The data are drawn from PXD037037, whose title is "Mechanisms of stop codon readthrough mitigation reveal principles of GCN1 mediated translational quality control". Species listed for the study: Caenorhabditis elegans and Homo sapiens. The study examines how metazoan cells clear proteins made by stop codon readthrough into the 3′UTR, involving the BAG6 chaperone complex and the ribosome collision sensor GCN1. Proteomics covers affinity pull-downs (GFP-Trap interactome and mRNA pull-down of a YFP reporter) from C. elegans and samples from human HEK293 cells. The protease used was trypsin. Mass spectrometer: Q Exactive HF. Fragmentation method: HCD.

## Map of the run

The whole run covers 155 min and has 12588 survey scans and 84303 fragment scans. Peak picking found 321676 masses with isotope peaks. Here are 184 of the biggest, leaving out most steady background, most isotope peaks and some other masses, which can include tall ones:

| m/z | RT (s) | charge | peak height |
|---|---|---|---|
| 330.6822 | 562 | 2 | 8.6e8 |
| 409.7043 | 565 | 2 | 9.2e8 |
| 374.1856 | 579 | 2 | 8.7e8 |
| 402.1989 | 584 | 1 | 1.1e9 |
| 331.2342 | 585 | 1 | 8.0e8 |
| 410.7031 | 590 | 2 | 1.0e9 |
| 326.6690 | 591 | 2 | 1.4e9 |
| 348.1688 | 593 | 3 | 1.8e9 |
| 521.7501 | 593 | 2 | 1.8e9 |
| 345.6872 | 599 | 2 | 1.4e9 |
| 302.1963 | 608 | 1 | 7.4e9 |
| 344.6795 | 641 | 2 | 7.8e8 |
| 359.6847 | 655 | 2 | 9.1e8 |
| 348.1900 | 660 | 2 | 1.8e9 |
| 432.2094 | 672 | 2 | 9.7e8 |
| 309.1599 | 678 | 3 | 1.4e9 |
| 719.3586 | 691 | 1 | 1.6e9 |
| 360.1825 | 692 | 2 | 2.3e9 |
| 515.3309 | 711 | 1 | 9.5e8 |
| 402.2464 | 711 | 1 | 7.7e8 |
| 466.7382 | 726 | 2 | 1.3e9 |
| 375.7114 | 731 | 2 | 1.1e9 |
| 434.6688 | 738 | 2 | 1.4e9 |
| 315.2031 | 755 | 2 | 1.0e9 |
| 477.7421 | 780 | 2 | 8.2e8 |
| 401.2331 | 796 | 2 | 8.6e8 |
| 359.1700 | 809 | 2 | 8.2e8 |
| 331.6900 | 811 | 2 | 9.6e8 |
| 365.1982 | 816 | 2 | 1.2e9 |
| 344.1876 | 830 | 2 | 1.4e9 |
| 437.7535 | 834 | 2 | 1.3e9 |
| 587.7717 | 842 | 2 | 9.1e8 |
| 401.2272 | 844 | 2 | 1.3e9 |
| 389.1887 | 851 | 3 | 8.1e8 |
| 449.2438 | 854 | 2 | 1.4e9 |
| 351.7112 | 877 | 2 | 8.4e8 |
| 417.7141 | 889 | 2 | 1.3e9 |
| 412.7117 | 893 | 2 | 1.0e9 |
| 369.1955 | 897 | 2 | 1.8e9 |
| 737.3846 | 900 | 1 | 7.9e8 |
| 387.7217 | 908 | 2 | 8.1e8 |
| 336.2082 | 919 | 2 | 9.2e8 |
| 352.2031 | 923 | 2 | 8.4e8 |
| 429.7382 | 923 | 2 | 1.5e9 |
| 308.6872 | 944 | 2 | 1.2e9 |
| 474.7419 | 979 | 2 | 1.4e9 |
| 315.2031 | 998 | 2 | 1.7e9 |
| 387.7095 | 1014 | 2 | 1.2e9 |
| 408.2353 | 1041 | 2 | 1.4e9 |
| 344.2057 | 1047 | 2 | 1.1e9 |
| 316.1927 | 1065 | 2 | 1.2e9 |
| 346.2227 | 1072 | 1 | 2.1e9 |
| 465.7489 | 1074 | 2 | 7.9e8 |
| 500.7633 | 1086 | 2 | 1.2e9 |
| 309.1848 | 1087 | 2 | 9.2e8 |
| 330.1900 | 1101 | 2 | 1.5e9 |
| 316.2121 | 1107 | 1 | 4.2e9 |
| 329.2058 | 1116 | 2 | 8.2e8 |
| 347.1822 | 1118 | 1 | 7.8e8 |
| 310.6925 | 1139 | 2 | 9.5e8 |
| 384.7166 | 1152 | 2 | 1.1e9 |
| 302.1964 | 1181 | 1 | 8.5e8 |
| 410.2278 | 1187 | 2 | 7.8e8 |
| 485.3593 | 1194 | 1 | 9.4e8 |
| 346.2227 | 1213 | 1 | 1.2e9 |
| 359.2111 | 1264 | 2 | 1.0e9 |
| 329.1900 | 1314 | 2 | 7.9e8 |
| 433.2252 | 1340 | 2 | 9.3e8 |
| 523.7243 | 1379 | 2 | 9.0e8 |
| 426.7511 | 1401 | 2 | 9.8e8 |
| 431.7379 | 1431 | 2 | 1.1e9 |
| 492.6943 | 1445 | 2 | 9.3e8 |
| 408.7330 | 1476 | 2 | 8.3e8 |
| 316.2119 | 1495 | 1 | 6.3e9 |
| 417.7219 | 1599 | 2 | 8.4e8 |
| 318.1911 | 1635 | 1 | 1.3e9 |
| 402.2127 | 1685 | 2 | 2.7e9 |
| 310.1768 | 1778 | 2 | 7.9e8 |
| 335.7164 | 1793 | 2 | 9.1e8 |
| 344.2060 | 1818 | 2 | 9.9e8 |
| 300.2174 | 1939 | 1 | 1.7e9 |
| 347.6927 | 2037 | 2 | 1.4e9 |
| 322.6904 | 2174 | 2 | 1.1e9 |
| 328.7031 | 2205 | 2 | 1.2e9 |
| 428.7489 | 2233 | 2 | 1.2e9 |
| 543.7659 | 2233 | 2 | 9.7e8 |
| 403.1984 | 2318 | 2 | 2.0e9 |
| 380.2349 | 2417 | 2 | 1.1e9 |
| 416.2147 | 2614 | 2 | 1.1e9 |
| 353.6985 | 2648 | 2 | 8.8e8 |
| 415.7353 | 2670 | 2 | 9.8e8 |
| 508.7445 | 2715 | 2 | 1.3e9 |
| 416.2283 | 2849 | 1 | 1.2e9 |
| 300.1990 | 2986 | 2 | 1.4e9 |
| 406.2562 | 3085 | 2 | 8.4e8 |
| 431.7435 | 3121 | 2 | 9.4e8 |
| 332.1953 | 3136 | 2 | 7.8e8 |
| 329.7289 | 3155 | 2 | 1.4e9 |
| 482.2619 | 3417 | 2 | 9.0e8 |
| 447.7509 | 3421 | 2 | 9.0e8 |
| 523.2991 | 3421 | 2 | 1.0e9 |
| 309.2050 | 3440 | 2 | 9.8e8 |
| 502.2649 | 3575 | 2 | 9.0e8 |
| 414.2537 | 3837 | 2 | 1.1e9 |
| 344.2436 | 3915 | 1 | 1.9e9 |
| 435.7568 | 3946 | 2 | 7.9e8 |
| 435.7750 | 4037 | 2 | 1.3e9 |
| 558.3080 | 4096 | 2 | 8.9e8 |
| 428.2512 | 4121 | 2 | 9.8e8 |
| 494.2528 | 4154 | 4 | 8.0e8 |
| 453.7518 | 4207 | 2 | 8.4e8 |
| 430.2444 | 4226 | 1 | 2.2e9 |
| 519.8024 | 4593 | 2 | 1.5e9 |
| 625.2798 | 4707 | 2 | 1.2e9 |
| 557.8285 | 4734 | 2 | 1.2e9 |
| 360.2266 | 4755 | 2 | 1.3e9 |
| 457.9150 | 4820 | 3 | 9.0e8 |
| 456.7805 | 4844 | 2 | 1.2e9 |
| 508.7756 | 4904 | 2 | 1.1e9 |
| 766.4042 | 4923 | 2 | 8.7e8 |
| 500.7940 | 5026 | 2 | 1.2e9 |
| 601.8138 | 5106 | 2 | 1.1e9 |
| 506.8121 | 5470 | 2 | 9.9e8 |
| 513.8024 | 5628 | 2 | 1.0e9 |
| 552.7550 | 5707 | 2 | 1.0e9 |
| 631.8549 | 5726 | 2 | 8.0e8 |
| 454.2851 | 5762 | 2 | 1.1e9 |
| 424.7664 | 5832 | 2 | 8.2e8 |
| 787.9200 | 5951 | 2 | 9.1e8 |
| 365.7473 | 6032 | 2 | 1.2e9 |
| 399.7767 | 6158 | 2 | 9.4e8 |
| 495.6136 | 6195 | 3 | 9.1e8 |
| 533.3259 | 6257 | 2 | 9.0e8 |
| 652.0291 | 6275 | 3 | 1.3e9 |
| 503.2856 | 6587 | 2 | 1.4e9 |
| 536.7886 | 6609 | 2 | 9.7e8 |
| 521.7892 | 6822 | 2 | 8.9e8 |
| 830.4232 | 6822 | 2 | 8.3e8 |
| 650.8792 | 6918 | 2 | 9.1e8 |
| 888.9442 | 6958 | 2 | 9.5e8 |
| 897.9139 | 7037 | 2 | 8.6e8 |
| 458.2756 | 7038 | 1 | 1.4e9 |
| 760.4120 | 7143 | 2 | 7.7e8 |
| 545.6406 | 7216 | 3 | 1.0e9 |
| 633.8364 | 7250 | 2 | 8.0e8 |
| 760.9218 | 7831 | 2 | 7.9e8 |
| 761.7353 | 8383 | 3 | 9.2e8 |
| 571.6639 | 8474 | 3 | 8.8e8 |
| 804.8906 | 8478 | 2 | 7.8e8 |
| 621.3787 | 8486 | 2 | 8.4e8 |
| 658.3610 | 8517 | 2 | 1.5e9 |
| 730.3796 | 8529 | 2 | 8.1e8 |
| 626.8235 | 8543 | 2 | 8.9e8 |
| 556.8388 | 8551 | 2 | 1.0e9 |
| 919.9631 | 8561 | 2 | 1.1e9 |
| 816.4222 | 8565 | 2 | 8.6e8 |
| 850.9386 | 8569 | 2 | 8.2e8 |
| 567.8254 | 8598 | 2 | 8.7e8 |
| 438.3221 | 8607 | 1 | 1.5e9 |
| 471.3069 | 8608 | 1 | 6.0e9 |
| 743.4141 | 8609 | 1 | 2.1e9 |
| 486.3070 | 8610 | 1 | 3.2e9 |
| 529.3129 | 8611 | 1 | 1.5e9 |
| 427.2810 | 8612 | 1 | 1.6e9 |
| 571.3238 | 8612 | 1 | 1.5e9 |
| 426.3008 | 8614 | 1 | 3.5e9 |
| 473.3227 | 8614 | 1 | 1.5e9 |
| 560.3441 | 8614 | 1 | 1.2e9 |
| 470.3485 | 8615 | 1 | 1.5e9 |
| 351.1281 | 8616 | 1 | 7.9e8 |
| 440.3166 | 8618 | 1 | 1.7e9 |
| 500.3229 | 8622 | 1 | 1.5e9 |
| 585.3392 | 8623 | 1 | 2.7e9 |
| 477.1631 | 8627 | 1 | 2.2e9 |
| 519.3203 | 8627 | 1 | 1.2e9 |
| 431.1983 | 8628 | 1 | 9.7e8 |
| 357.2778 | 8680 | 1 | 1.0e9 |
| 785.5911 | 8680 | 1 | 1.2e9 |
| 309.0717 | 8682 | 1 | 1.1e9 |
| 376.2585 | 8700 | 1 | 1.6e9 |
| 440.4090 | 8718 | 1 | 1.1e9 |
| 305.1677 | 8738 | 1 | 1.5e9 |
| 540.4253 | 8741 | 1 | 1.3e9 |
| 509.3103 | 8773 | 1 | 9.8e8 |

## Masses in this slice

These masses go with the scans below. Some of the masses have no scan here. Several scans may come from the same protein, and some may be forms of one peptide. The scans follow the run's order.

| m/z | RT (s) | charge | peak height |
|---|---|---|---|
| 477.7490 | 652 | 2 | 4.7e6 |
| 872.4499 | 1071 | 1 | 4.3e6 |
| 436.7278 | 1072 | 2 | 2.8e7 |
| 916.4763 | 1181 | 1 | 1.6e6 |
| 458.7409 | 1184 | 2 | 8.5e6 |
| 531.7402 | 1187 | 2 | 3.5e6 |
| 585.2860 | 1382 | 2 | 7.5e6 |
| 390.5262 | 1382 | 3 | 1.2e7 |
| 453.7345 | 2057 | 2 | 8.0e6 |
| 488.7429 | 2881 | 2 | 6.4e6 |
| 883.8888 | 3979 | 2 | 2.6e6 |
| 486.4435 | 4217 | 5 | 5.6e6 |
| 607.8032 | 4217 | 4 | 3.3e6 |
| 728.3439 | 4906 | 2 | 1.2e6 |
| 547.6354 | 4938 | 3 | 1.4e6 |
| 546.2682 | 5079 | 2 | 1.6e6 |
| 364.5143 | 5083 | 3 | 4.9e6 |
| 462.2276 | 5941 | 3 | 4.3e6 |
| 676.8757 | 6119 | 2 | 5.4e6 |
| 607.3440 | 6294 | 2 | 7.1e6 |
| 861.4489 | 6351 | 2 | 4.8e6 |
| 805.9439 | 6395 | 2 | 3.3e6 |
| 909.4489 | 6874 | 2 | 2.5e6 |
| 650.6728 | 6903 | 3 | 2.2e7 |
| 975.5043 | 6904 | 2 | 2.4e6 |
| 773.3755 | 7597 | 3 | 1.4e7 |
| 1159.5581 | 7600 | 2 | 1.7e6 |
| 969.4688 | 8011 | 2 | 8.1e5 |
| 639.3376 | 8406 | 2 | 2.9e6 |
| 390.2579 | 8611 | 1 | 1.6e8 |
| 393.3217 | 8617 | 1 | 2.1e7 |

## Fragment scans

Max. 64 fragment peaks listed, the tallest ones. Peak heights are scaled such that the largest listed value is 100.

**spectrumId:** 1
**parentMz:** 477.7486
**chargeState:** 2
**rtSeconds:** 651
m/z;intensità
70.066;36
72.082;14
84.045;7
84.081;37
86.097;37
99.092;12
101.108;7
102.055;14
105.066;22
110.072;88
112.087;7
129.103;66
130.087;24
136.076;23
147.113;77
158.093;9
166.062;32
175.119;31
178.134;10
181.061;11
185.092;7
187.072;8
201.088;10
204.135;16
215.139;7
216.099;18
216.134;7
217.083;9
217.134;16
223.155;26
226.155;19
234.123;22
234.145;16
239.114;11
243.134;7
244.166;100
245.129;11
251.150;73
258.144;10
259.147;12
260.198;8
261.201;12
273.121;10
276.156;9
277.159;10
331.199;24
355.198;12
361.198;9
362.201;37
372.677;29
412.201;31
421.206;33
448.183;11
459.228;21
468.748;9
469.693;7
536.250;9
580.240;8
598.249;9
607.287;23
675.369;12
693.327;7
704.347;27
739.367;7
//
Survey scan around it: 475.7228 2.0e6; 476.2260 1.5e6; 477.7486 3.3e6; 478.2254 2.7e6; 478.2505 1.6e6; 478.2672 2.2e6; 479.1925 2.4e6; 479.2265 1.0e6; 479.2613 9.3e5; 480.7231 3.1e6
Best match: LHTTEEPK - 99%
Source protein: PX domain-containing protein (snx-1, Q9GYJ9)
Explained peaks:
mz,ion
70.07,immonium P
84.05,immonium E-18
84.08,immonium K-17
86.10,immonium L/I
101.11,immonium K
102.06,immonium E
110.07,immonium H
129.10,y1-18
130.09,y1-17
147.11,y1
223.16,a2
226.16,y2-18
239.11,internal HT
244.17,y2
251.15,b2
355.20,y3-18
412.20,y7-18^2
421.21,y7^2
468.75,parent-18^2
693.33,b6-18
704.35,y6

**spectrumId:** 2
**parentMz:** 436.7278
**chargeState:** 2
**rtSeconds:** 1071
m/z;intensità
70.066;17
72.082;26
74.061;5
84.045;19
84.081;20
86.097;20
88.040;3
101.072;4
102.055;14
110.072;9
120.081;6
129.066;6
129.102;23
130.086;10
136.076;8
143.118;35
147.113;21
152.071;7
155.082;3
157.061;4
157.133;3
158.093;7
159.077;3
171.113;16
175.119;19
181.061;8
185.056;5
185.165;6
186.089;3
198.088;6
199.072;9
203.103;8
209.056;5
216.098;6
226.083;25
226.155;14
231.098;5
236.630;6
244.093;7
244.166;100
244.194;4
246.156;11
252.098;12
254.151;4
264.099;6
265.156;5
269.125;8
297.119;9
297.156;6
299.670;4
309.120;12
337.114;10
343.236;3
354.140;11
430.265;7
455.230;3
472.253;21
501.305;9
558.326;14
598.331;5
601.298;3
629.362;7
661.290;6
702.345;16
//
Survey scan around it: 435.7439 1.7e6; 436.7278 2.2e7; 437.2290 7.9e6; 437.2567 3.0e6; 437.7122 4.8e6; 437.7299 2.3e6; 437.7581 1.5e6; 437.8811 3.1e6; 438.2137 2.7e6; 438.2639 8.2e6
Best match: ENAGASVPK - 99%
Source protein: Ribonucleoside-diphosphate reductase small chain (rnr-2, P42170)
Explained peaks:
mz,ion
70.07,immonium P
72.08,immonium V
84.05,immonium E-18
84.08,immonium K-17
102.06,a1
129.10,y1-18
130.09,y1-17
147.11,y1
216.10,a2
226.08,b2-18
226.16,y2-18
244.09,b2
244.17,y2
297.12,b3-18
343.24,y3
354.14,b4-18
430.27,y4
501.31,y5
558.33,y6
629.36,y7

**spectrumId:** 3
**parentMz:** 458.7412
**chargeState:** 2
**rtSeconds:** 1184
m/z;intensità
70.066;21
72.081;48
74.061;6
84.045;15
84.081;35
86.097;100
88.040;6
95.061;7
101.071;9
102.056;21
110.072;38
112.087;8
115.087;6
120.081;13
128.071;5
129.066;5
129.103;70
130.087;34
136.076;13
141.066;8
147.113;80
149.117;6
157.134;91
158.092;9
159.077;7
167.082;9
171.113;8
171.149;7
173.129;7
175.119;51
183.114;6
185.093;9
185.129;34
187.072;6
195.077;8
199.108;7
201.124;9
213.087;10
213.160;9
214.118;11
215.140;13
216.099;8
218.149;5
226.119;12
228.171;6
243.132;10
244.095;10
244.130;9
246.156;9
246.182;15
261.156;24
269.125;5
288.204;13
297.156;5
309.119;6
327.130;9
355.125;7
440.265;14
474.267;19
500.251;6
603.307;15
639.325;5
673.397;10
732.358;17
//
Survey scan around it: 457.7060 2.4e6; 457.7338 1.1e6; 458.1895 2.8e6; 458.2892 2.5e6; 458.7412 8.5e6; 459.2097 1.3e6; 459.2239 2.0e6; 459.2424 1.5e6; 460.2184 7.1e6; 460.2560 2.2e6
Best match: ALEEGGVNK - 99%
Source protein: FACT complex subunit spt-16 (spt-16, Q9N5R9)
Explained peaks:
mz,ion
72.08,immonium V
84.05,immonium E-18
84.08,immonium K-17
86.10,immonium L/I
102.06,immonium E
129.10,y1-18
130.09,y1-17
147.11,y1
157.13,a2
159.08,internal EG-28
185.13,b2
187.07,internal EG
214.12,internal VN
215.14,internal LE-28
243.13,internal LE
244.10,internal EGG
244.13,y2-17
261.16,y2
474.27,y5
603.31,y6
732.36,y7

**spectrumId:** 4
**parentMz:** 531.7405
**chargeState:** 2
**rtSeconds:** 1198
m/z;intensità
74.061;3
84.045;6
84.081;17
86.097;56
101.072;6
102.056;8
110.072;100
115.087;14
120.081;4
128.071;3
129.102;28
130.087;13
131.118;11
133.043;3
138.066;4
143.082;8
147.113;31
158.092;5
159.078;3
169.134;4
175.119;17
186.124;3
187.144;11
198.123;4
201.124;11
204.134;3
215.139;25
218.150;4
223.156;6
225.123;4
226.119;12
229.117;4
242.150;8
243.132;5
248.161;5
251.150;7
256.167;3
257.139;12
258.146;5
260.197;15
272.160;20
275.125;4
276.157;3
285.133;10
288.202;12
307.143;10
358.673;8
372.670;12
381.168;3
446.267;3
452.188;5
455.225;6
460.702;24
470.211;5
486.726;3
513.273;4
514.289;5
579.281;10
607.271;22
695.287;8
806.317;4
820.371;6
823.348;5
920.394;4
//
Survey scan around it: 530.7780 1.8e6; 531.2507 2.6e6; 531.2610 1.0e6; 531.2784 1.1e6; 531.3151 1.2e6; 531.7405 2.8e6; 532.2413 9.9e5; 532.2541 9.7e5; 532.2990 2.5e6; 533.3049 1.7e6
Best match: AAPQC[Carbamidomethyl]EVC[Carbamidomethyl]K - 99%
Source protein: Mesencephalic astrocyte-derived neurotrophic factor homolog (manf-1, Q9N3B0)
Explained peaks:
mz,ion
84.05,immonium E-18
84.08,immonium K-17
101.07,immonium Q
102.06,immonium E
115.09,a2
129.10,y1-18
130.09,y1-17
133.04,immonium C(cam)
143.08,b2
147.11,y1
307.14,y2
452.19,y7-17^2
460.70,y7^2
695.29,y5
806.32,y6-17
823.35,y6
920.39,y7

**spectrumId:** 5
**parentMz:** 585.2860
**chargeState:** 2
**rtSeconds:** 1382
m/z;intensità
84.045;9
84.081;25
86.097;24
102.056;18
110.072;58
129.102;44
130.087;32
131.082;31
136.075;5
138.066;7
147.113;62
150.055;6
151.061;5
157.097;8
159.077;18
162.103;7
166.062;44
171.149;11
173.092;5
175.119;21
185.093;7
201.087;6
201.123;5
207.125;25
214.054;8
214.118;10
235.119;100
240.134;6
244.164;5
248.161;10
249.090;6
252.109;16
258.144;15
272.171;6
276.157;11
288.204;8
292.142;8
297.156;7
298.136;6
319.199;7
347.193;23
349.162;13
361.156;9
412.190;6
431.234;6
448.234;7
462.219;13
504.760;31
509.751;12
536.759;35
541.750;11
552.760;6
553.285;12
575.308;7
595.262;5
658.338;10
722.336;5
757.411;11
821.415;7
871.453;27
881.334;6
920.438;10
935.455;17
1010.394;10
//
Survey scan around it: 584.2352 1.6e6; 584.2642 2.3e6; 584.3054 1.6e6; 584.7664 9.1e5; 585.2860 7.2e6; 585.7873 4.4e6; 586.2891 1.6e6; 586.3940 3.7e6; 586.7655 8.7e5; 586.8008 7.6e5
Best match: PHNVM[Oxidation]IDAEK - 99%
Source protein: Casein kinase II subunit alpha (kin-3, P18334)
Explained peaks:
mz,ion
84.05,immonium E-18
84.08,immonium K-17
86.10,immonium L/I
102.06,immonium E
110.07,immonium H
129.10,y1-18
130.09,y1-17
147.11,y1
173.09,internal AE-28
201.09,internal AE
207.13,a2
214.12,internal NV
235.12,b2
252.11,internal HN
258.14,y2-18
276.16,y2
298.14,b5^2
347.19,y3
349.16,b3
361.16,internal NVM[Oxidation]
412.19,b7^2
448.23,b4
462.22,y4
504.76,y9-64^2
536.76,y9^2
553.29,parent-64^2
575.31,y5
595.26,b5
658.34,y6-64
722.34,y6
757.41,y7-64
821.42,y7
871.45,y8-64
935.46,y8

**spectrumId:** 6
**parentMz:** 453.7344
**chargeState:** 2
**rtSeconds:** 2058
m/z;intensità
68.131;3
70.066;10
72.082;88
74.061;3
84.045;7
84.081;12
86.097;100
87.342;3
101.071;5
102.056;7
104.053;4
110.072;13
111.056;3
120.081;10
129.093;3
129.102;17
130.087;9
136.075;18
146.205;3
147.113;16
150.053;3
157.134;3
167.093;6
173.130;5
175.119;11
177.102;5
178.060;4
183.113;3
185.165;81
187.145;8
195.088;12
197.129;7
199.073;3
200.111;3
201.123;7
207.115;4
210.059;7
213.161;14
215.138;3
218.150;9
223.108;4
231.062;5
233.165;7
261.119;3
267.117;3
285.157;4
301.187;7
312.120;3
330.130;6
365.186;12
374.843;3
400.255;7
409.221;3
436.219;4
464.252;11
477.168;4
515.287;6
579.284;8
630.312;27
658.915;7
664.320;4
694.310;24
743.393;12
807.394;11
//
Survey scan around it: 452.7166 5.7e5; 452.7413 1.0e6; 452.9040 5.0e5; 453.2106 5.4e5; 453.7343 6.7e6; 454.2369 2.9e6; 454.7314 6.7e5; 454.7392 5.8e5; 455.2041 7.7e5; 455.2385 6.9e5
Best match: VLDDVM[Oxidation]AK - 99%
Source protein: Mesencephalic astrocyte-derived neurotrophic factor homolog (manf-1, Q9N3B0)
Explained peaks:
mz,ion
72.08,immonium V
84.08,immonium K-17
86.10,immonium L/I
104.05,immonium M
129.10,y1-18
130.09,y1-17
147.11,y1
185.17,a2
201.12,y2-17
213.16,b2
218.15,y2
231.06,internal DD
301.19,y3-64
330.13,internal DDV
365.19,y3
400.26,y4-64
464.25,y4
477.17,internal DDVM[Oxidation]
515.29,y5-64
579.28,y5
630.31,y6-64
694.31,y6
743.39,y7-64
807.39,y7

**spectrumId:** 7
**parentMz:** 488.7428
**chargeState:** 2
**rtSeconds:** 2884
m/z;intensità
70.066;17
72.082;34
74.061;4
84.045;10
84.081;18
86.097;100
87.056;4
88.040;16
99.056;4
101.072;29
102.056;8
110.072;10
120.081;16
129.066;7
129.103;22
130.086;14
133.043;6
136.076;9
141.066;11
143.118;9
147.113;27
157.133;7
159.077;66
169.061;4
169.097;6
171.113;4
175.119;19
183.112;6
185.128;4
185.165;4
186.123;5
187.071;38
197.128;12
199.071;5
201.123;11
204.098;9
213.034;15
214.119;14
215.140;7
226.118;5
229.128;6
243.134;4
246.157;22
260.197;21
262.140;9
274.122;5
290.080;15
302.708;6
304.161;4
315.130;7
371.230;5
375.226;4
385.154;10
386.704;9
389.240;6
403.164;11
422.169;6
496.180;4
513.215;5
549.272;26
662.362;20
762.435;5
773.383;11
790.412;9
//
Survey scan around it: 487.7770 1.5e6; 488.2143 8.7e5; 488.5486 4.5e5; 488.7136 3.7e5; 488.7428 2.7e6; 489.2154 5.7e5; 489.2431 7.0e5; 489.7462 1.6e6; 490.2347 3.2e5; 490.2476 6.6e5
Best match: DAQIC[Carbamidomethyl]ELK - 99%
Source protein: Mesencephalic astrocyte-derived neurotrophic factor homolog (manf-1, Q9N3B0)
Explained peaks:
mz,ion
84.05,immonium E-18
84.08,immonium K-17
86.10,immonium L/I
88.04,a1
101.07,immonium Q
102.06,immonium E
129.10,y1-18
130.09,y1-17
133.04,immonium C(cam)
147.11,y1
159.08,a2
169.06,b2-18
187.07,b2
215.14,internal EL-28
243.13,internal EL
260.20,y2
274.12,internal IC[Carbamidomethyl]
290.08,internal C[Carbamidomethyl]E
315.13,b3
371.23,y3-18
385.15,internal IC[Carbamidomethyl]E-18
386.70,y6-18^2
389.24,y3
403.16,internal IC[Carbamidomethyl]E
549.27,y4
662.36,y5
773.38,y6-17
790.41,y6

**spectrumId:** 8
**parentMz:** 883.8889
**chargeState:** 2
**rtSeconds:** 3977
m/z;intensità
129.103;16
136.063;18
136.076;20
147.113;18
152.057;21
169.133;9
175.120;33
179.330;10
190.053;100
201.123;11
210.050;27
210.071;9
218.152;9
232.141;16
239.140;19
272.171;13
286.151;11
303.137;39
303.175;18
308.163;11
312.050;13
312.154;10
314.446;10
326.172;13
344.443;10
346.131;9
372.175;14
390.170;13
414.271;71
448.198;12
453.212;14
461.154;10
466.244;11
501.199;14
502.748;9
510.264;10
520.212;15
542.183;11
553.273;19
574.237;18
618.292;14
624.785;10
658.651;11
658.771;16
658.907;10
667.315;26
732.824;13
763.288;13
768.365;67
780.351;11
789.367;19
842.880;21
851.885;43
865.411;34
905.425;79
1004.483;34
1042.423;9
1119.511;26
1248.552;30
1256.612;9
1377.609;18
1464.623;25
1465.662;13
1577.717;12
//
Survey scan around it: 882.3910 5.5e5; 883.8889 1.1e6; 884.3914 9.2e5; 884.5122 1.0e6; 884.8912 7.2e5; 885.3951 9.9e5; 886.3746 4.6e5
Best match: [Acetyl]-M[Oxidation]LSEEDVHTNSYAGR - 99%
Source protein: PX domain-containing protein (snx-1, Q9GYJ9)
Explained peaks:
mz,ion
136.08,immonium Y
175.12,y1
190.05,b1
201.12,internal LS
232.14,y2
239.14,b2-64
286.15,y3-17
303.14,b2
303.18,y3
326.17,b3-64
390.17,b3
453.21,y8^2
461.15,internal SEED
466.24,y4
501.20,b4-18
502.75,y9^2
553.27,y5
624.79,y11^2
667.32,y6
732.82,y13^2
763.29,b6
768.37,y7
780.35,y14-18^2
789.37,y14^2
851.89,parent-64^2
905.43,y8
1004.48,y9
1119.51,y10
1248.55,y11
1377.61,y12
1464.62,b12
1577.72,y14

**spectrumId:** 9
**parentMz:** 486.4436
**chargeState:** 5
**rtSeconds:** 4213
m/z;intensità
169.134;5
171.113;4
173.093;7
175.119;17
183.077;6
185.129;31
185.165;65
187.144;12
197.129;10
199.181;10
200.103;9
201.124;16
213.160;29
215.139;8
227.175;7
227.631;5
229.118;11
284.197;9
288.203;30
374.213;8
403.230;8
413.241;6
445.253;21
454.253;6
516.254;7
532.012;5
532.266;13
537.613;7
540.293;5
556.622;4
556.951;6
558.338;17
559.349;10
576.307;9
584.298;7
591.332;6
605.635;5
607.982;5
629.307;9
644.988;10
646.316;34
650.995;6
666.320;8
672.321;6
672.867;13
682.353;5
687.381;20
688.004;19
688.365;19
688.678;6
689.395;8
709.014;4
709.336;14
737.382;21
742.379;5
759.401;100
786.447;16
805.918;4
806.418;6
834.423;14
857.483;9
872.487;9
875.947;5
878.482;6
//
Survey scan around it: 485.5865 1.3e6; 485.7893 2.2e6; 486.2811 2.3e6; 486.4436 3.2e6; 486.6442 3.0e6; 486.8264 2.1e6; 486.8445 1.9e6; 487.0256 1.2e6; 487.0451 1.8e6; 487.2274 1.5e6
Best match: LTAQEAM[Oxidation]GHEYFRPVVEAHAR - 99%
Source protein: Casein kinase II subunit alpha (kin-3, P18334)
Explained peaks:
mz,ion
175.12,y1
187.14,a2
197.13,b2-18
215.14,b2
227.63,y4^2
454.25,y4
537.61,y13^3
556.62,y14^3
556.95,y14^3 13C
591.33,y10^2
605.64,y15^3
629.31,y16^3
672.32,y17^3
672.87,y11^2
682.35,y6
737.38,y12^2
805.92,y13^2
806.42,y13^2 13C
834.42,y14^2
878.48,y8
Looks chimeric with: IAVEIAAGAR (2+), giving b2 185.13, b3 284.20, y4 374.21, b4 413.24, y5 445.25, y6 558.34, y7 687.38, y8 786.45, y9 857.48

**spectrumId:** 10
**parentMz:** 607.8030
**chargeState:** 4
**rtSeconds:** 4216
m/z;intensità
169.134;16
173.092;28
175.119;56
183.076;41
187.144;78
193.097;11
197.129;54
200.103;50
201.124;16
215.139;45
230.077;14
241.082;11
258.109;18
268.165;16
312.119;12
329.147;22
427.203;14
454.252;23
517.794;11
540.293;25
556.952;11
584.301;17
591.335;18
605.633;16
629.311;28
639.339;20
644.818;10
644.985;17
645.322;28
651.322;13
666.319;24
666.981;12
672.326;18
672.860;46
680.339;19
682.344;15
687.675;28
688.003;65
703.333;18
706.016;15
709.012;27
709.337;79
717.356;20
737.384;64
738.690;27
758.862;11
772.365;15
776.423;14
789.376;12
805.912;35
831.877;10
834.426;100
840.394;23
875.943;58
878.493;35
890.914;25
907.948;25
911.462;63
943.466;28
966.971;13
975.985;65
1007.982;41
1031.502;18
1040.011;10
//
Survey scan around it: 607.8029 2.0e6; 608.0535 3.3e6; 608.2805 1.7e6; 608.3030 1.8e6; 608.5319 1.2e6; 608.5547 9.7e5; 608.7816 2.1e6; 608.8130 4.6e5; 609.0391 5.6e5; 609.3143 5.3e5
The same neutral mass as scan 9, at another charge and at about the same time. Recurring here: scan 9's y10^2, y11^2, y12^2, y13^2, y14^2, y15^3, y16^3 and y17^3.
Best match: LTAQEAM[Oxidation]GHEYFRPVVEAHAR - 99%
Source protein: Casein kinase II subunit alpha (kin-3, P18334)
Explained peaks:
mz,ion
173.09,internal TA
175.12,y1
187.14,a2
197.13,b2-18
200.10,internal AQ
215.14,b2
258.11,internal QE
268.17,b3-18
329.15,internal AQE
454.25,y4
517.79,y9^2
591.34,y10^2
605.63,y15^3
629.31,y16^3
672.33,y17^3
672.86,y11^2
737.38,y12^2
738.69,y19^3
772.37,y20^3
805.91,y13^2
834.43,y14^2
875.94,y15-64^2
878.49,y8
907.95,y15^2
911.46,y16-64^2
943.47,y16^2
975.99,y17-64^2
1007.98,y17^2

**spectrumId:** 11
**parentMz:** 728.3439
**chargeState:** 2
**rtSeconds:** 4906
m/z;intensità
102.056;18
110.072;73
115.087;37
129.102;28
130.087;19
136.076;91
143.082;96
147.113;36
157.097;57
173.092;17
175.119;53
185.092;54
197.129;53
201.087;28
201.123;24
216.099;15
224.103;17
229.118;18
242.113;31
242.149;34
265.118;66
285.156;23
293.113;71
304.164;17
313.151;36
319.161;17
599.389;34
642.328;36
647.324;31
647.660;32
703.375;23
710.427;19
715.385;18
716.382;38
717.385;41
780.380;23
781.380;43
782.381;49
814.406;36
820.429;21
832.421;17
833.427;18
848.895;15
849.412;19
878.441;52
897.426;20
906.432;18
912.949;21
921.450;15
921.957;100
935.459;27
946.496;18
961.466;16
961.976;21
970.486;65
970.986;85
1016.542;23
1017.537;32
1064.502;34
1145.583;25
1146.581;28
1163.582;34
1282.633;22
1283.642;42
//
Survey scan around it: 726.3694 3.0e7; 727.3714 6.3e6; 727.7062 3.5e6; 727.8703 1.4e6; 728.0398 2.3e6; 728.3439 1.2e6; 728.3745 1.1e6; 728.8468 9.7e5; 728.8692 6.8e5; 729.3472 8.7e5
Best match: YEVEDQQFIER - 99%
Source protein: glucuronosyltransferase (ugt-1, Q17403)
Explained peaks:
mz,ion
102.06,immonium E
136.08,immonium Y
175.12,y1
265.12,a2
293.11,b2
304.16,y2
820.43,y6
935.46,y7
1064.50,y8
Looks chimeric with: AAVPSGASTGVHEALELRDGDK (3+), giving b2 143.08, y1 147.11, b3 242.15, y3 319.16, y6 703.38, y7 832.42, y9 1016.54, y10 1145.58, y11 1282.63

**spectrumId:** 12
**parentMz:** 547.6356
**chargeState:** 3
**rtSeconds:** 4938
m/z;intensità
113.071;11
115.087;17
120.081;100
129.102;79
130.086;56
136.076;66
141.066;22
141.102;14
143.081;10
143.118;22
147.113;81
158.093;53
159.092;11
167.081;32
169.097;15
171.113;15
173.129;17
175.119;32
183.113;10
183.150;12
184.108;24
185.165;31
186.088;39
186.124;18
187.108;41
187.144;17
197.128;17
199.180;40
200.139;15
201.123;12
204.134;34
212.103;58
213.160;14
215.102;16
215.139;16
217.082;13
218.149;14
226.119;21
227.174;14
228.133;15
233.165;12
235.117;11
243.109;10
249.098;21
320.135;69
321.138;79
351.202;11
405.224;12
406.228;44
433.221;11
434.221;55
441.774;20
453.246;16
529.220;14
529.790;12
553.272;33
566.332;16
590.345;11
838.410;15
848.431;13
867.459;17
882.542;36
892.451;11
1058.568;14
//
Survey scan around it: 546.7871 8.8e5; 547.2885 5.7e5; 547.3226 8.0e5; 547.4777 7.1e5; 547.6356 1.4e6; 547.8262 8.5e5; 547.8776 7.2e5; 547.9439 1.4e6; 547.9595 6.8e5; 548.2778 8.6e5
Best match: NAGLLNPLDAQHHLK - 90%
Source protein: Putative methyltransferase spot-1 (spot-1, Q10950)
Explained peaks:
mz,ion
129.10,y1-18
130.09,y1-17
147.11,y1
158.09,a2
186.09,b2
243.11,b3
529.79,y9^2
848.43,y7
1058.57,y9

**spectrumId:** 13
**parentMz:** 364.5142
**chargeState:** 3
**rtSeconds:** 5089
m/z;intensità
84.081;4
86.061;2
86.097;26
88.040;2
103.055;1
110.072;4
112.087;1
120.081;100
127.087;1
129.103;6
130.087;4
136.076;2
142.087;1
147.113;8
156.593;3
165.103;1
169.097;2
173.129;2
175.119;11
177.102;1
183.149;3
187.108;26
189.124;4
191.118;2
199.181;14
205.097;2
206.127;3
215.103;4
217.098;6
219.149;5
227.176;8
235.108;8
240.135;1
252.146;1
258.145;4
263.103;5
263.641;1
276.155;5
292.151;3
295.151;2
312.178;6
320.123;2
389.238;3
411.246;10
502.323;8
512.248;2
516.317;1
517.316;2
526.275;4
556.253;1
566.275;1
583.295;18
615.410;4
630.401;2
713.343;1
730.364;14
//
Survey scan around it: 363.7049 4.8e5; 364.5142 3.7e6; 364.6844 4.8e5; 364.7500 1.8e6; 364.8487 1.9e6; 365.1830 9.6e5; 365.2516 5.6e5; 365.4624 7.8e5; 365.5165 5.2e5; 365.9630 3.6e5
Best match: FDVFGDVHR - 99%
Source protein: Laminin-like protein epi-1 (epi-1, Q21313)
Explained peaks:
mz,ion
88.04,immonium D
110.07,immonium H
112.09,immonium R-17
120.08,immonium F
156.59,y2^2
175.12,y1
177.10,internal FG-28
187.11,internal DV-28
205.10,internal FG
206.13,y3^2
215.10,internal DV
235.11,a2
263.10,b2
263.64,y4^2
292.15,y5^2
295.15,y2-17
312.18,y2
320.12,internal FGD
411.25,y3
526.28,y4
583.30,y5
713.34,y6-17
730.36,y6

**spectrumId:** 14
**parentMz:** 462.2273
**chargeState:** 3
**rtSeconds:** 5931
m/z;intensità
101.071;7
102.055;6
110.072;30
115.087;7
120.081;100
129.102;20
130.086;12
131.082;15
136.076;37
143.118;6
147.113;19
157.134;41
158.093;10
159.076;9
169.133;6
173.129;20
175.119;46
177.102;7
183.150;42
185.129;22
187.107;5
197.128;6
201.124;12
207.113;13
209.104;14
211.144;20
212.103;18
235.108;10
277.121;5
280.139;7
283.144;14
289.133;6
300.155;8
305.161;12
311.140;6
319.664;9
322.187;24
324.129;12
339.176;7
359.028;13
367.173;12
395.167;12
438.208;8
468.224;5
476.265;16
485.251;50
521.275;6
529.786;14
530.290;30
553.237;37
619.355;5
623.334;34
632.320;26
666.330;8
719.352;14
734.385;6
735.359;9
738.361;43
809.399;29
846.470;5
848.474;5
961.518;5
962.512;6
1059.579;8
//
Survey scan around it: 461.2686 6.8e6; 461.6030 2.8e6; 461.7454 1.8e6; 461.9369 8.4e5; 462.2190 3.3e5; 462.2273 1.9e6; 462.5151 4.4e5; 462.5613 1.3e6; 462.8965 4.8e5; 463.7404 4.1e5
Best match: SAAHADISFYFR - 99%
Source protein: Laminin-like protein epi-1 (epi-1, Q21313)
Explained peaks:
mz,ion
110.07,immonium H
120.08,immonium F
131.08,a2
136.08,immonium Y
158.09,y1-17
159.08,b2
173.13,internal IS-28
175.12,y1
201.12,internal IS
207.11,internal SF-28
209.10,internal AH
212.10,b3-18
235.11,internal SF
277.12,b6^2
280.14,internal AAH
283.14,internal FY-28
300.16,internal ADI
305.16,y2-17
311.14,internal FY
322.19,y2
324.13,internal HAD
339.18,a4
367.17,b4
395.17,internal AHAD
438.21,b5
468.22,y3-17
485.25,y3
553.24,b6
632.32,y4
719.35,y5

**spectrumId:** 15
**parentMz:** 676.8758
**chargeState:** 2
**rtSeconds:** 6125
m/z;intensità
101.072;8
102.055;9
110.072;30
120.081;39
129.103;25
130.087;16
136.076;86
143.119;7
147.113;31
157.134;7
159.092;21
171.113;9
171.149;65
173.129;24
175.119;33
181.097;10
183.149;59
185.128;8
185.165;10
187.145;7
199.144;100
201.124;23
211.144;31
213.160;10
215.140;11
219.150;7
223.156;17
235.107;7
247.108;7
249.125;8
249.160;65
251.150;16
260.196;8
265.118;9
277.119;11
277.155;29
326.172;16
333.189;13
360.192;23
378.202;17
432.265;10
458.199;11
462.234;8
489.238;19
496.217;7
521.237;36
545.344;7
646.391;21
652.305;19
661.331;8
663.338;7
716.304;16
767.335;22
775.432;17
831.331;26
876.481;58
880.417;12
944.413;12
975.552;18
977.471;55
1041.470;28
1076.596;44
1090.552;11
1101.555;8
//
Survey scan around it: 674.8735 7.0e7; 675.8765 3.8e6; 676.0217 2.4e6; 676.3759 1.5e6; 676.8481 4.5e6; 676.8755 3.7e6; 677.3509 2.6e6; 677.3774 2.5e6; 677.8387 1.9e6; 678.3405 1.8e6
Best match: LYTVTETLVASR - 99%
Source protein: PX domain-containing protein (snx-1, Q9GYJ9)
Explained peaks:
mz,ion
102.06,immonium E
136.08,immonium Y
175.12,y1
249.16,a2
277.16,b2
333.19,y3
360.19,b3-18
378.20,b3
545.34,y5
646.39,y6
775.43,y7
876.48,y8
975.55,y9
1076.60,y10

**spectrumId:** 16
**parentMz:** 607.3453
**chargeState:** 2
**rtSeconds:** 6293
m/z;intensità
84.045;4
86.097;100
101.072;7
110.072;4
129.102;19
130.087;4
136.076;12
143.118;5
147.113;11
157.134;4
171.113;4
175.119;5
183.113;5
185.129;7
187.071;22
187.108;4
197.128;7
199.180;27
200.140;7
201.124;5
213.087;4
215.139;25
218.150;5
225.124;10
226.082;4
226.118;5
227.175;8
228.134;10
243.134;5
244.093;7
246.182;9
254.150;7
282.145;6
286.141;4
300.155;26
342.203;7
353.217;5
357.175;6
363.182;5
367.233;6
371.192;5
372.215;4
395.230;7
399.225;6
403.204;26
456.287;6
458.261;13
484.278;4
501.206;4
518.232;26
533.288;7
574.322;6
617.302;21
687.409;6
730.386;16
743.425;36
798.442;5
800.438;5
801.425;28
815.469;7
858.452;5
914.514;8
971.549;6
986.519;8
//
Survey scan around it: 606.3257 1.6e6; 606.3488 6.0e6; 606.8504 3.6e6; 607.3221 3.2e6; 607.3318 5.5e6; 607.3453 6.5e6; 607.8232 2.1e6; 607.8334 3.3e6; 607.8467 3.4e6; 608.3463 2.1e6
Best match: ELGVQLNELAK - 99%
Source protein: FACT complex subunit spt-16 (spt-16, Q9N5R9)
Explained peaks:
mz,ion
84.05,immonium E-18
86.10,immonium L/I
101.07,immonium Q
129.10,y1-18
130.09,y1-17
147.11,y1
200.14,y2-18
201.12,y2-17
215.14,a2
218.15,y2
225.12,b2-18
243.13,b2
282.15,b3-18
300.16,b3
357.18,internal LNE
399.23,b4
574.32,y5
687.41,y6
798.44,y7-17
815.47,y7
914.51,y8
971.55,y9

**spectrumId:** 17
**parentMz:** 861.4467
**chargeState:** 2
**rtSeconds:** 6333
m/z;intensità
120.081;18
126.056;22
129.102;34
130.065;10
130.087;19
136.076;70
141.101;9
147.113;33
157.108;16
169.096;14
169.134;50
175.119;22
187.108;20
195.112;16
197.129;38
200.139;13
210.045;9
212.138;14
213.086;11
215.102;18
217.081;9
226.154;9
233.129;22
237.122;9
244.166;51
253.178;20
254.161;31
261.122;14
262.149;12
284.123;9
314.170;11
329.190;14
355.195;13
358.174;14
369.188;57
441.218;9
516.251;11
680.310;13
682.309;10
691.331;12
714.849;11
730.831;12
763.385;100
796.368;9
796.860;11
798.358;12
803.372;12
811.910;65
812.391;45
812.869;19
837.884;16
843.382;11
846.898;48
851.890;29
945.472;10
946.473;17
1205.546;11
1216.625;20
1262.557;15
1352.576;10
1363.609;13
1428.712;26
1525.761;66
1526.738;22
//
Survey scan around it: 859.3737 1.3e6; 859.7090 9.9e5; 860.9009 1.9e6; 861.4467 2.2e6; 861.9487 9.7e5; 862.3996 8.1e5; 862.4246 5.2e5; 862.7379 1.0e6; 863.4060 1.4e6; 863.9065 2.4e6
Best match: VPPPDLNNAISNVESR - 90%
Source protein: Charged multivesicular body protein 5 (vps-60, O16458)
Explained peaks:
mz,ion
157.11,y1-18
169.13,a2
175.12,y1
197.13,b2
262.15,y2
691.33,y6
763.39,y14^2
811.91,y15^2
1216.63,y11
1428.71,y13
1525.76,y14

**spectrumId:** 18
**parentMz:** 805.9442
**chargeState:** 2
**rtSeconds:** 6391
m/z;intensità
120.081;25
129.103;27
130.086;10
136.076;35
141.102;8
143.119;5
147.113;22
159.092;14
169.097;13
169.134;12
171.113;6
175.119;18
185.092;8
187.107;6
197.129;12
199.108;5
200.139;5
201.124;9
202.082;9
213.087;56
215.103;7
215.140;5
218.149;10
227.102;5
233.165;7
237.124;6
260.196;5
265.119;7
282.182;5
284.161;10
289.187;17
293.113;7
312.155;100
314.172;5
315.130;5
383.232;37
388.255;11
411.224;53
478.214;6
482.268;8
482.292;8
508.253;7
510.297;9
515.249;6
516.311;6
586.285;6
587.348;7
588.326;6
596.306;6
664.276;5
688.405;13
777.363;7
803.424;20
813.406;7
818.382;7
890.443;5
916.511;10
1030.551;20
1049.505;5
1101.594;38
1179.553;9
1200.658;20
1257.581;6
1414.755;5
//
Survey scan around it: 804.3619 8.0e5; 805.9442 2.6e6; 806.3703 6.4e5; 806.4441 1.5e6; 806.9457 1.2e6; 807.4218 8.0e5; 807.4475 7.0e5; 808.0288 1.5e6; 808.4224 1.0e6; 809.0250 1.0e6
Best match: VPDVVANIDTAQVAAK - 99%
Source protein: Uncharacterized protein F54C8.7 (F54C8.7, P34445)
Explained peaks:
mz,ion
129.10,y1-18
130.09,y1-17
143.12,internal VA-28
147.11,y1
169.13,a2
171.11,internal VA
185.09,internal PD-28
187.11,internal DV-28
197.13,b2
200.14,y2-18
201.12,y2-17
213.09,internal PD
215.10,internal DV
218.15,y2
284.16,a3
289.19,y3
312.16,b3
314.17,internal DVV
388.26,y4
411.22,b4
510.30,b5
516.31,y5
587.35,y6
596.31,internal PDVVAN
688.41,y7
803.42,y8
916.51,y9
1030.55,y10
1101.59,y11
1200.66,y12
1414.76,y14

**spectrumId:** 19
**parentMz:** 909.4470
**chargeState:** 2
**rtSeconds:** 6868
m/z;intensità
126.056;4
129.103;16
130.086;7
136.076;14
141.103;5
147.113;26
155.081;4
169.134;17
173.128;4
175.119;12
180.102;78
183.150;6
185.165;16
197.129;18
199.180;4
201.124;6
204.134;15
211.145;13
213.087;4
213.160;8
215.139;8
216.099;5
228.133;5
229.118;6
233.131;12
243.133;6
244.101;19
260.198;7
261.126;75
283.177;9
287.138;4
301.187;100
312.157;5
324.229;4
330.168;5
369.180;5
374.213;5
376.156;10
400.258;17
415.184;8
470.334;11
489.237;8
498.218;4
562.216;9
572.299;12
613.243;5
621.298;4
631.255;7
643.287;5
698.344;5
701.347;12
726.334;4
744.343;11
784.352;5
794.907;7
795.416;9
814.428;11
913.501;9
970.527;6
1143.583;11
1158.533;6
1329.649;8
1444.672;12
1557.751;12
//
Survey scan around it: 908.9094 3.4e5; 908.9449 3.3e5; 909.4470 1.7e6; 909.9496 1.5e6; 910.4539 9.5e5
Best match: IM[Oxidation]IDGETEVLEGDVPGK - 99%
Source protein: Laminin-like protein epi-1 (epi-1, Q21313)
Explained peaks:
mz,ion
129.10,y1-18
130.09,y1-17
147.11,y1
155.08,internal PG
185.17,internal VL-28
197.13,b2-64
201.12,internal ID-28
204.13,y2
213.16,internal VL
215.14,internal LE-28
229.12,internal ID
233.13,a2
243.13,internal LE
261.13,b2
283.18,y3-18
301.19,y3
312.16,internal DVP
330.17,internal TEV
374.21,b3
400.26,y4
415.18,internal IDGE
489.24,b4
572.30,y6
701.35,y7
814.43,y8
913.50,y9
1143.58,y11
1329.65,y13
1444.67,y14
1557.75,y15

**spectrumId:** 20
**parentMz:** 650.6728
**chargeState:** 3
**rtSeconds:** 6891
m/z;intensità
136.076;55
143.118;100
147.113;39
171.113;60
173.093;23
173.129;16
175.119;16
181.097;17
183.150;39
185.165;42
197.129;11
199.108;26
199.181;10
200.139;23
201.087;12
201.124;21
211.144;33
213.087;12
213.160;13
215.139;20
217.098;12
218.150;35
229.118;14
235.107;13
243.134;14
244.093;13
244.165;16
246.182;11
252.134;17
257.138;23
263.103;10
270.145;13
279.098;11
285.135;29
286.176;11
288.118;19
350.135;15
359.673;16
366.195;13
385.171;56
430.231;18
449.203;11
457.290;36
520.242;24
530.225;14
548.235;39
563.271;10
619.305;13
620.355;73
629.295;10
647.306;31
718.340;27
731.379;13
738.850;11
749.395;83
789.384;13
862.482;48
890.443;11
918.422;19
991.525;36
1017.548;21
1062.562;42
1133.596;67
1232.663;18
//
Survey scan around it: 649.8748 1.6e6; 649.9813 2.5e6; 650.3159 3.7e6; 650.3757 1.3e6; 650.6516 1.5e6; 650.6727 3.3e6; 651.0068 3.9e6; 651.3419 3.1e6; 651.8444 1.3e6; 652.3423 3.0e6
Best match: AVPTADYVAAEIEYGRPK - 99%
Source protein: Laminin-like protein epi-1 (epi-1, Q21313)
Explained peaks:
mz,ion
136.08,immonium Y
143.12,a2
147.11,y1
171.11,b2
173.09,internal TA
181.10,internal PT-18
197.13,internal VP
199.11,internal PT
201.09,internal AE
215.14,internal EI-28
243.13,internal EI
244.17,y2
252.13,internal PTA-18
270.15,internal PTA
279.10,internal DY
288.12,internal TAD
350.14,internal ADY
366.20,y6-18^2
385.17,internal PTAD
449.20,internal ADYV
457.29,y4
548.24,internal PTADY
620.36,y5
647.31,internal PTADYV
718.34,b7
731.38,y6-18
749.40,y6
862.48,y7
890.44,y16^2
991.53,y8
1062.56,y9
1133.60,y10
1232.66,y11

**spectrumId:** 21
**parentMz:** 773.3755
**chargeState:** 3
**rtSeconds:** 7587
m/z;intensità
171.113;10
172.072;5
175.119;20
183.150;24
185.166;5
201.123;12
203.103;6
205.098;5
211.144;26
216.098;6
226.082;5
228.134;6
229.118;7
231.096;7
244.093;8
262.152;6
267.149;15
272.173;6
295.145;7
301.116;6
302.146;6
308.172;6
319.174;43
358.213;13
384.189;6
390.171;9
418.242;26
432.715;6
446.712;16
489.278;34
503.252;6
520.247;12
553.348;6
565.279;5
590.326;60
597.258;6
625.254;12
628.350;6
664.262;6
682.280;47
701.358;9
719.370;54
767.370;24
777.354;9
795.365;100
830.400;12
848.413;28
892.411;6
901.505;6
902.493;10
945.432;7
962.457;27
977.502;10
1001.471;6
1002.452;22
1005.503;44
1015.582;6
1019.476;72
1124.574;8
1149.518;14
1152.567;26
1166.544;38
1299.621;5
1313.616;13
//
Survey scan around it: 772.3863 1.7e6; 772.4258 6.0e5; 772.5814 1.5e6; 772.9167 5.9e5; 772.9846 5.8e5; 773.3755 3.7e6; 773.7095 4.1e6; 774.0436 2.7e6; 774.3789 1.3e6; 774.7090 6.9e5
Best match: TEQEHGIPLFFGNEETAVGSR - 99%
Source protein: Laminin-like protein epi-1 (epi-1, Q21313)
Explained peaks:
mz,ion
171.11,internal GI
172.07,internal GN
175.12,y1
183.15,internal IP-28
203.10,a2
205.10,internal FG
211.14,internal IP
216.10,internal NE-28
226.08,internal NE-18
228.13,internal AVG
231.10,b2
244.09,internal NE
262.15,y2
267.15,internal FF-28
295.15,internal FF
301.12,internal GNE
302.15,y3-17
308.17,internal HGI
319.17,y3
358.21,internal PLF
418.24,y4
446.71,b8^2
489.28,y5
503.25,b9^2
590.33,y6
625.25,b5
664.26,b6-18
682.28,b6
701.36,y7-18
719.37,y7
767.37,parent-18^3
777.35,b7-18
795.37,b7
830.40,y8-18
848.41,y8
892.41,b8
945.43,y9-17
962.46,y9
977.50,a9
1001.47,y10-18
1002.45,y10-17
1005.50,b9
1019.48,y10
1124.57,a10
1149.52,y11-17
1152.57,b10
1166.54,y11
1299.62,b11
1313.62,y12

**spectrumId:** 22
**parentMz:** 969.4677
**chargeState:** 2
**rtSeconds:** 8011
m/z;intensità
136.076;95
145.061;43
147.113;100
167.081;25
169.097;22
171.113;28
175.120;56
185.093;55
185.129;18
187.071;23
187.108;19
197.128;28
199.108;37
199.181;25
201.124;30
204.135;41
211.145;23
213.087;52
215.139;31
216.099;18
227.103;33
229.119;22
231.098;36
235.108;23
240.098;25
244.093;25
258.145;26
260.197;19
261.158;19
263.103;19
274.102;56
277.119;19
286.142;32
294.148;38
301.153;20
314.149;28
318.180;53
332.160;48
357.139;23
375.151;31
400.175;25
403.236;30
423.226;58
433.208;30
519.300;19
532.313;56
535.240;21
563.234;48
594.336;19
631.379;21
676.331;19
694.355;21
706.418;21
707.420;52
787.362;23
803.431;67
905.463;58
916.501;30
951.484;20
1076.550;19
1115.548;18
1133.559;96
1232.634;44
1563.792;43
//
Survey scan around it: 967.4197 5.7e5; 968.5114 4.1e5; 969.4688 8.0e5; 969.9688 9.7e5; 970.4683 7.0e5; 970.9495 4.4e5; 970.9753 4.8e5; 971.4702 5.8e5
Best match: SGETPSFVGC[Carbamidomethyl]IGDVTLNGK - 99%
Source protein: Laminin-like protein epi-1 (epi-1, Q21313)
Explained peaks:
mz,ion
145.06,b2
147.11,y1
187.11,y2-17
204.14,y2
274.10,b3
286.14,internal TPS
301.15,y3-17
314.15,internal PSF-18
318.18,y3
332.16,internal PSF
357.14,b4-18
375.15,b4
433.21,internal TPSF
532.31,y5
631.38,y6
787.36,b8-18
803.43,y8
916.50,y9
1076.55,y10
1115.55,y11-18
1133.56,y11
1232.63,y12
1563.79,y15

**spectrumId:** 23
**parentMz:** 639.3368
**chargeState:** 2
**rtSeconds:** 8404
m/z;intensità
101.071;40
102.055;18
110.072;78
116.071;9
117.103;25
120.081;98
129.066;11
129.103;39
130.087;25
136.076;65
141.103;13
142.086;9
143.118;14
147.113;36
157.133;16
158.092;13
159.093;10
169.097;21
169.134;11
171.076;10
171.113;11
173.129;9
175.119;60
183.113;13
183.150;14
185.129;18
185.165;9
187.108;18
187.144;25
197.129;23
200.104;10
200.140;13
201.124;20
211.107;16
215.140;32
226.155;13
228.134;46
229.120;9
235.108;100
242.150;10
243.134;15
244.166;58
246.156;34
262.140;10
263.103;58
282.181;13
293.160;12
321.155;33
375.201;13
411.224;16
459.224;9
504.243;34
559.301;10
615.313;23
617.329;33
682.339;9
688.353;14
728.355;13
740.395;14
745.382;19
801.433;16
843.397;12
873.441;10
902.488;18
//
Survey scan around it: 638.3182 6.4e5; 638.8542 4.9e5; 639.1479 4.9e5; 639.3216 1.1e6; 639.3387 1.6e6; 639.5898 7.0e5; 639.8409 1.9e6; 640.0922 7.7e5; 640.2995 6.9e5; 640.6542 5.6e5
Best match: DFLTIESDLPK - 99%
Source protein: PX domain-containing protein (snx-1, Q9GYJ9)
Explained peaks:
mz,ion
102.06,immonium E
120.08,immonium F
129.10,y1-18
130.09,y1-17
147.11,y1
226.16,y2-18
235.11,a2
244.17,y2
263.10,b2
459.22,b4-18
559.30,y5
688.35,y6
801.43,y7
902.49,y8

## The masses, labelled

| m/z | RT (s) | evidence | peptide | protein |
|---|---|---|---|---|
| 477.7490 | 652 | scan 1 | LHTTEEPK | snx-1 |
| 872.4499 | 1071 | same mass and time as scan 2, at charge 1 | ENAGASVPK | rnr-2 |
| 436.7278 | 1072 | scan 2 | ENAGASVPK | rnr-2 |
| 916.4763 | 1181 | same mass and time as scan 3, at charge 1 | ALEEGGVNK | spt-16 |
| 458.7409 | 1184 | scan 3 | ALEEGGVNK | spt-16 |
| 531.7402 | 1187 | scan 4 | AAPQC[Carbamidomethyl]EVC[Carbamidomethyl]K | manf-1 |
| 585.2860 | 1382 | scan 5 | PHNVM[Oxidation]IDAEK | kin-3 |
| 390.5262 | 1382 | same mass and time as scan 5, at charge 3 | PHNVM[Oxidation]IDAEK | kin-3 |
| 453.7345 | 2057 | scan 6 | VLDDVM[Oxidation]AK | manf-1 |
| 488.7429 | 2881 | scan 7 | DAQIC[Carbamidomethyl]ELK | manf-1 |
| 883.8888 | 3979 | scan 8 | [Acetyl]-M[Oxidation]LSEEDVHTNSYAGR | snx-1 |
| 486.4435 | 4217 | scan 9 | LTAQEAM[Oxidation]GHEYFRPVVEAHAR | kin-3 |
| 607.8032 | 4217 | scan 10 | LTAQEAM[Oxidation]GHEYFRPVVEAHAR | kin-3 |
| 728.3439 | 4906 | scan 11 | YEVEDQQFIER | ugt-1 |
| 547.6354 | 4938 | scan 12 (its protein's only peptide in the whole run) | NAGLLNPLDAQHHLK | spot-1 (rests on one peptide) |
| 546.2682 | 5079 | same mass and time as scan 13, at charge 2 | FDVFGDVHR | epi-1 |
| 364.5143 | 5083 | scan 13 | FDVFGDVHR | epi-1 |
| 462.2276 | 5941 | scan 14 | SAAHADISFYFR | epi-1 |
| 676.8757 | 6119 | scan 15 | LYTVTETLVASR | snx-1 |
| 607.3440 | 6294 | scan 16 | ELGVQLNELAK | spt-16 |
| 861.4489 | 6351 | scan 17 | VPPPDLNNAISNVESR | vps-60 |
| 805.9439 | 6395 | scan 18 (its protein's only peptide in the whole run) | VPDVVANIDTAQVAAK | F54C8.7 (rests on one peptide) |
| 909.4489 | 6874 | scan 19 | IM[Oxidation]IDGETEVLEGDVPGK | epi-1 |
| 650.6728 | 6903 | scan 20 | AVPTADYVAAEIEYGRPK | epi-1 |
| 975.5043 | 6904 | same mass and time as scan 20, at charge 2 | AVPTADYVAAEIEYGRPK | epi-1 |
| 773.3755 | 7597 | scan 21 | TEQEHGIPLFFGNEETAVGSR | epi-1 |
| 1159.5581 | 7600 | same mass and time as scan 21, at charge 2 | TEQEHGIPLFFGNEETAVGSR | epi-1 |
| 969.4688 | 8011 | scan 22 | SGETPSFVGC[Carbamidomethyl]IGDVTLNGK | epi-1 |
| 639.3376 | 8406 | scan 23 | DFLTIESDLPK | snx-1 |
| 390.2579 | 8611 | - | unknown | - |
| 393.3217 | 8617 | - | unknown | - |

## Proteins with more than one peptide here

- Scans 1, 8, 15 and 23: 4 peptides of PX domain-containing protein (snx-1, Q9GYJ9). These scans cover residues 1-15, 47-54, 209-219 and 273-284 of its 472 residues.
- Scans 3 and 16: 2 peptides of FACT complex subunit spt-16 (spt-16, Q9N5R9). These scans cover residues 151-159 and 480-490 of its 1030 residues.
- Scans 4, 6 and 7: 3 peptides of Mesencephalic astrocyte-derived neurotrophic factor homolog (manf-1, Q9N3B0). These scans cover residues 18-26, 28-35 and 105-112 of its 168 residues.
- Scans 5, 9 and 10: 2 peptides of Casein kinase II subunit alpha (kin-3, P18334). These scans cover residues 158-167 and 312-332 of its 360 residues.
- Scans 13, 14, 19, 20, 21 and 22: 6 peptides of Laminin-like protein epi-1 (epi-1, Q21313). These scans cover residues 2713-2763, 2993-3009, 3200-3218 and 3658-3666 of its 3672 residues.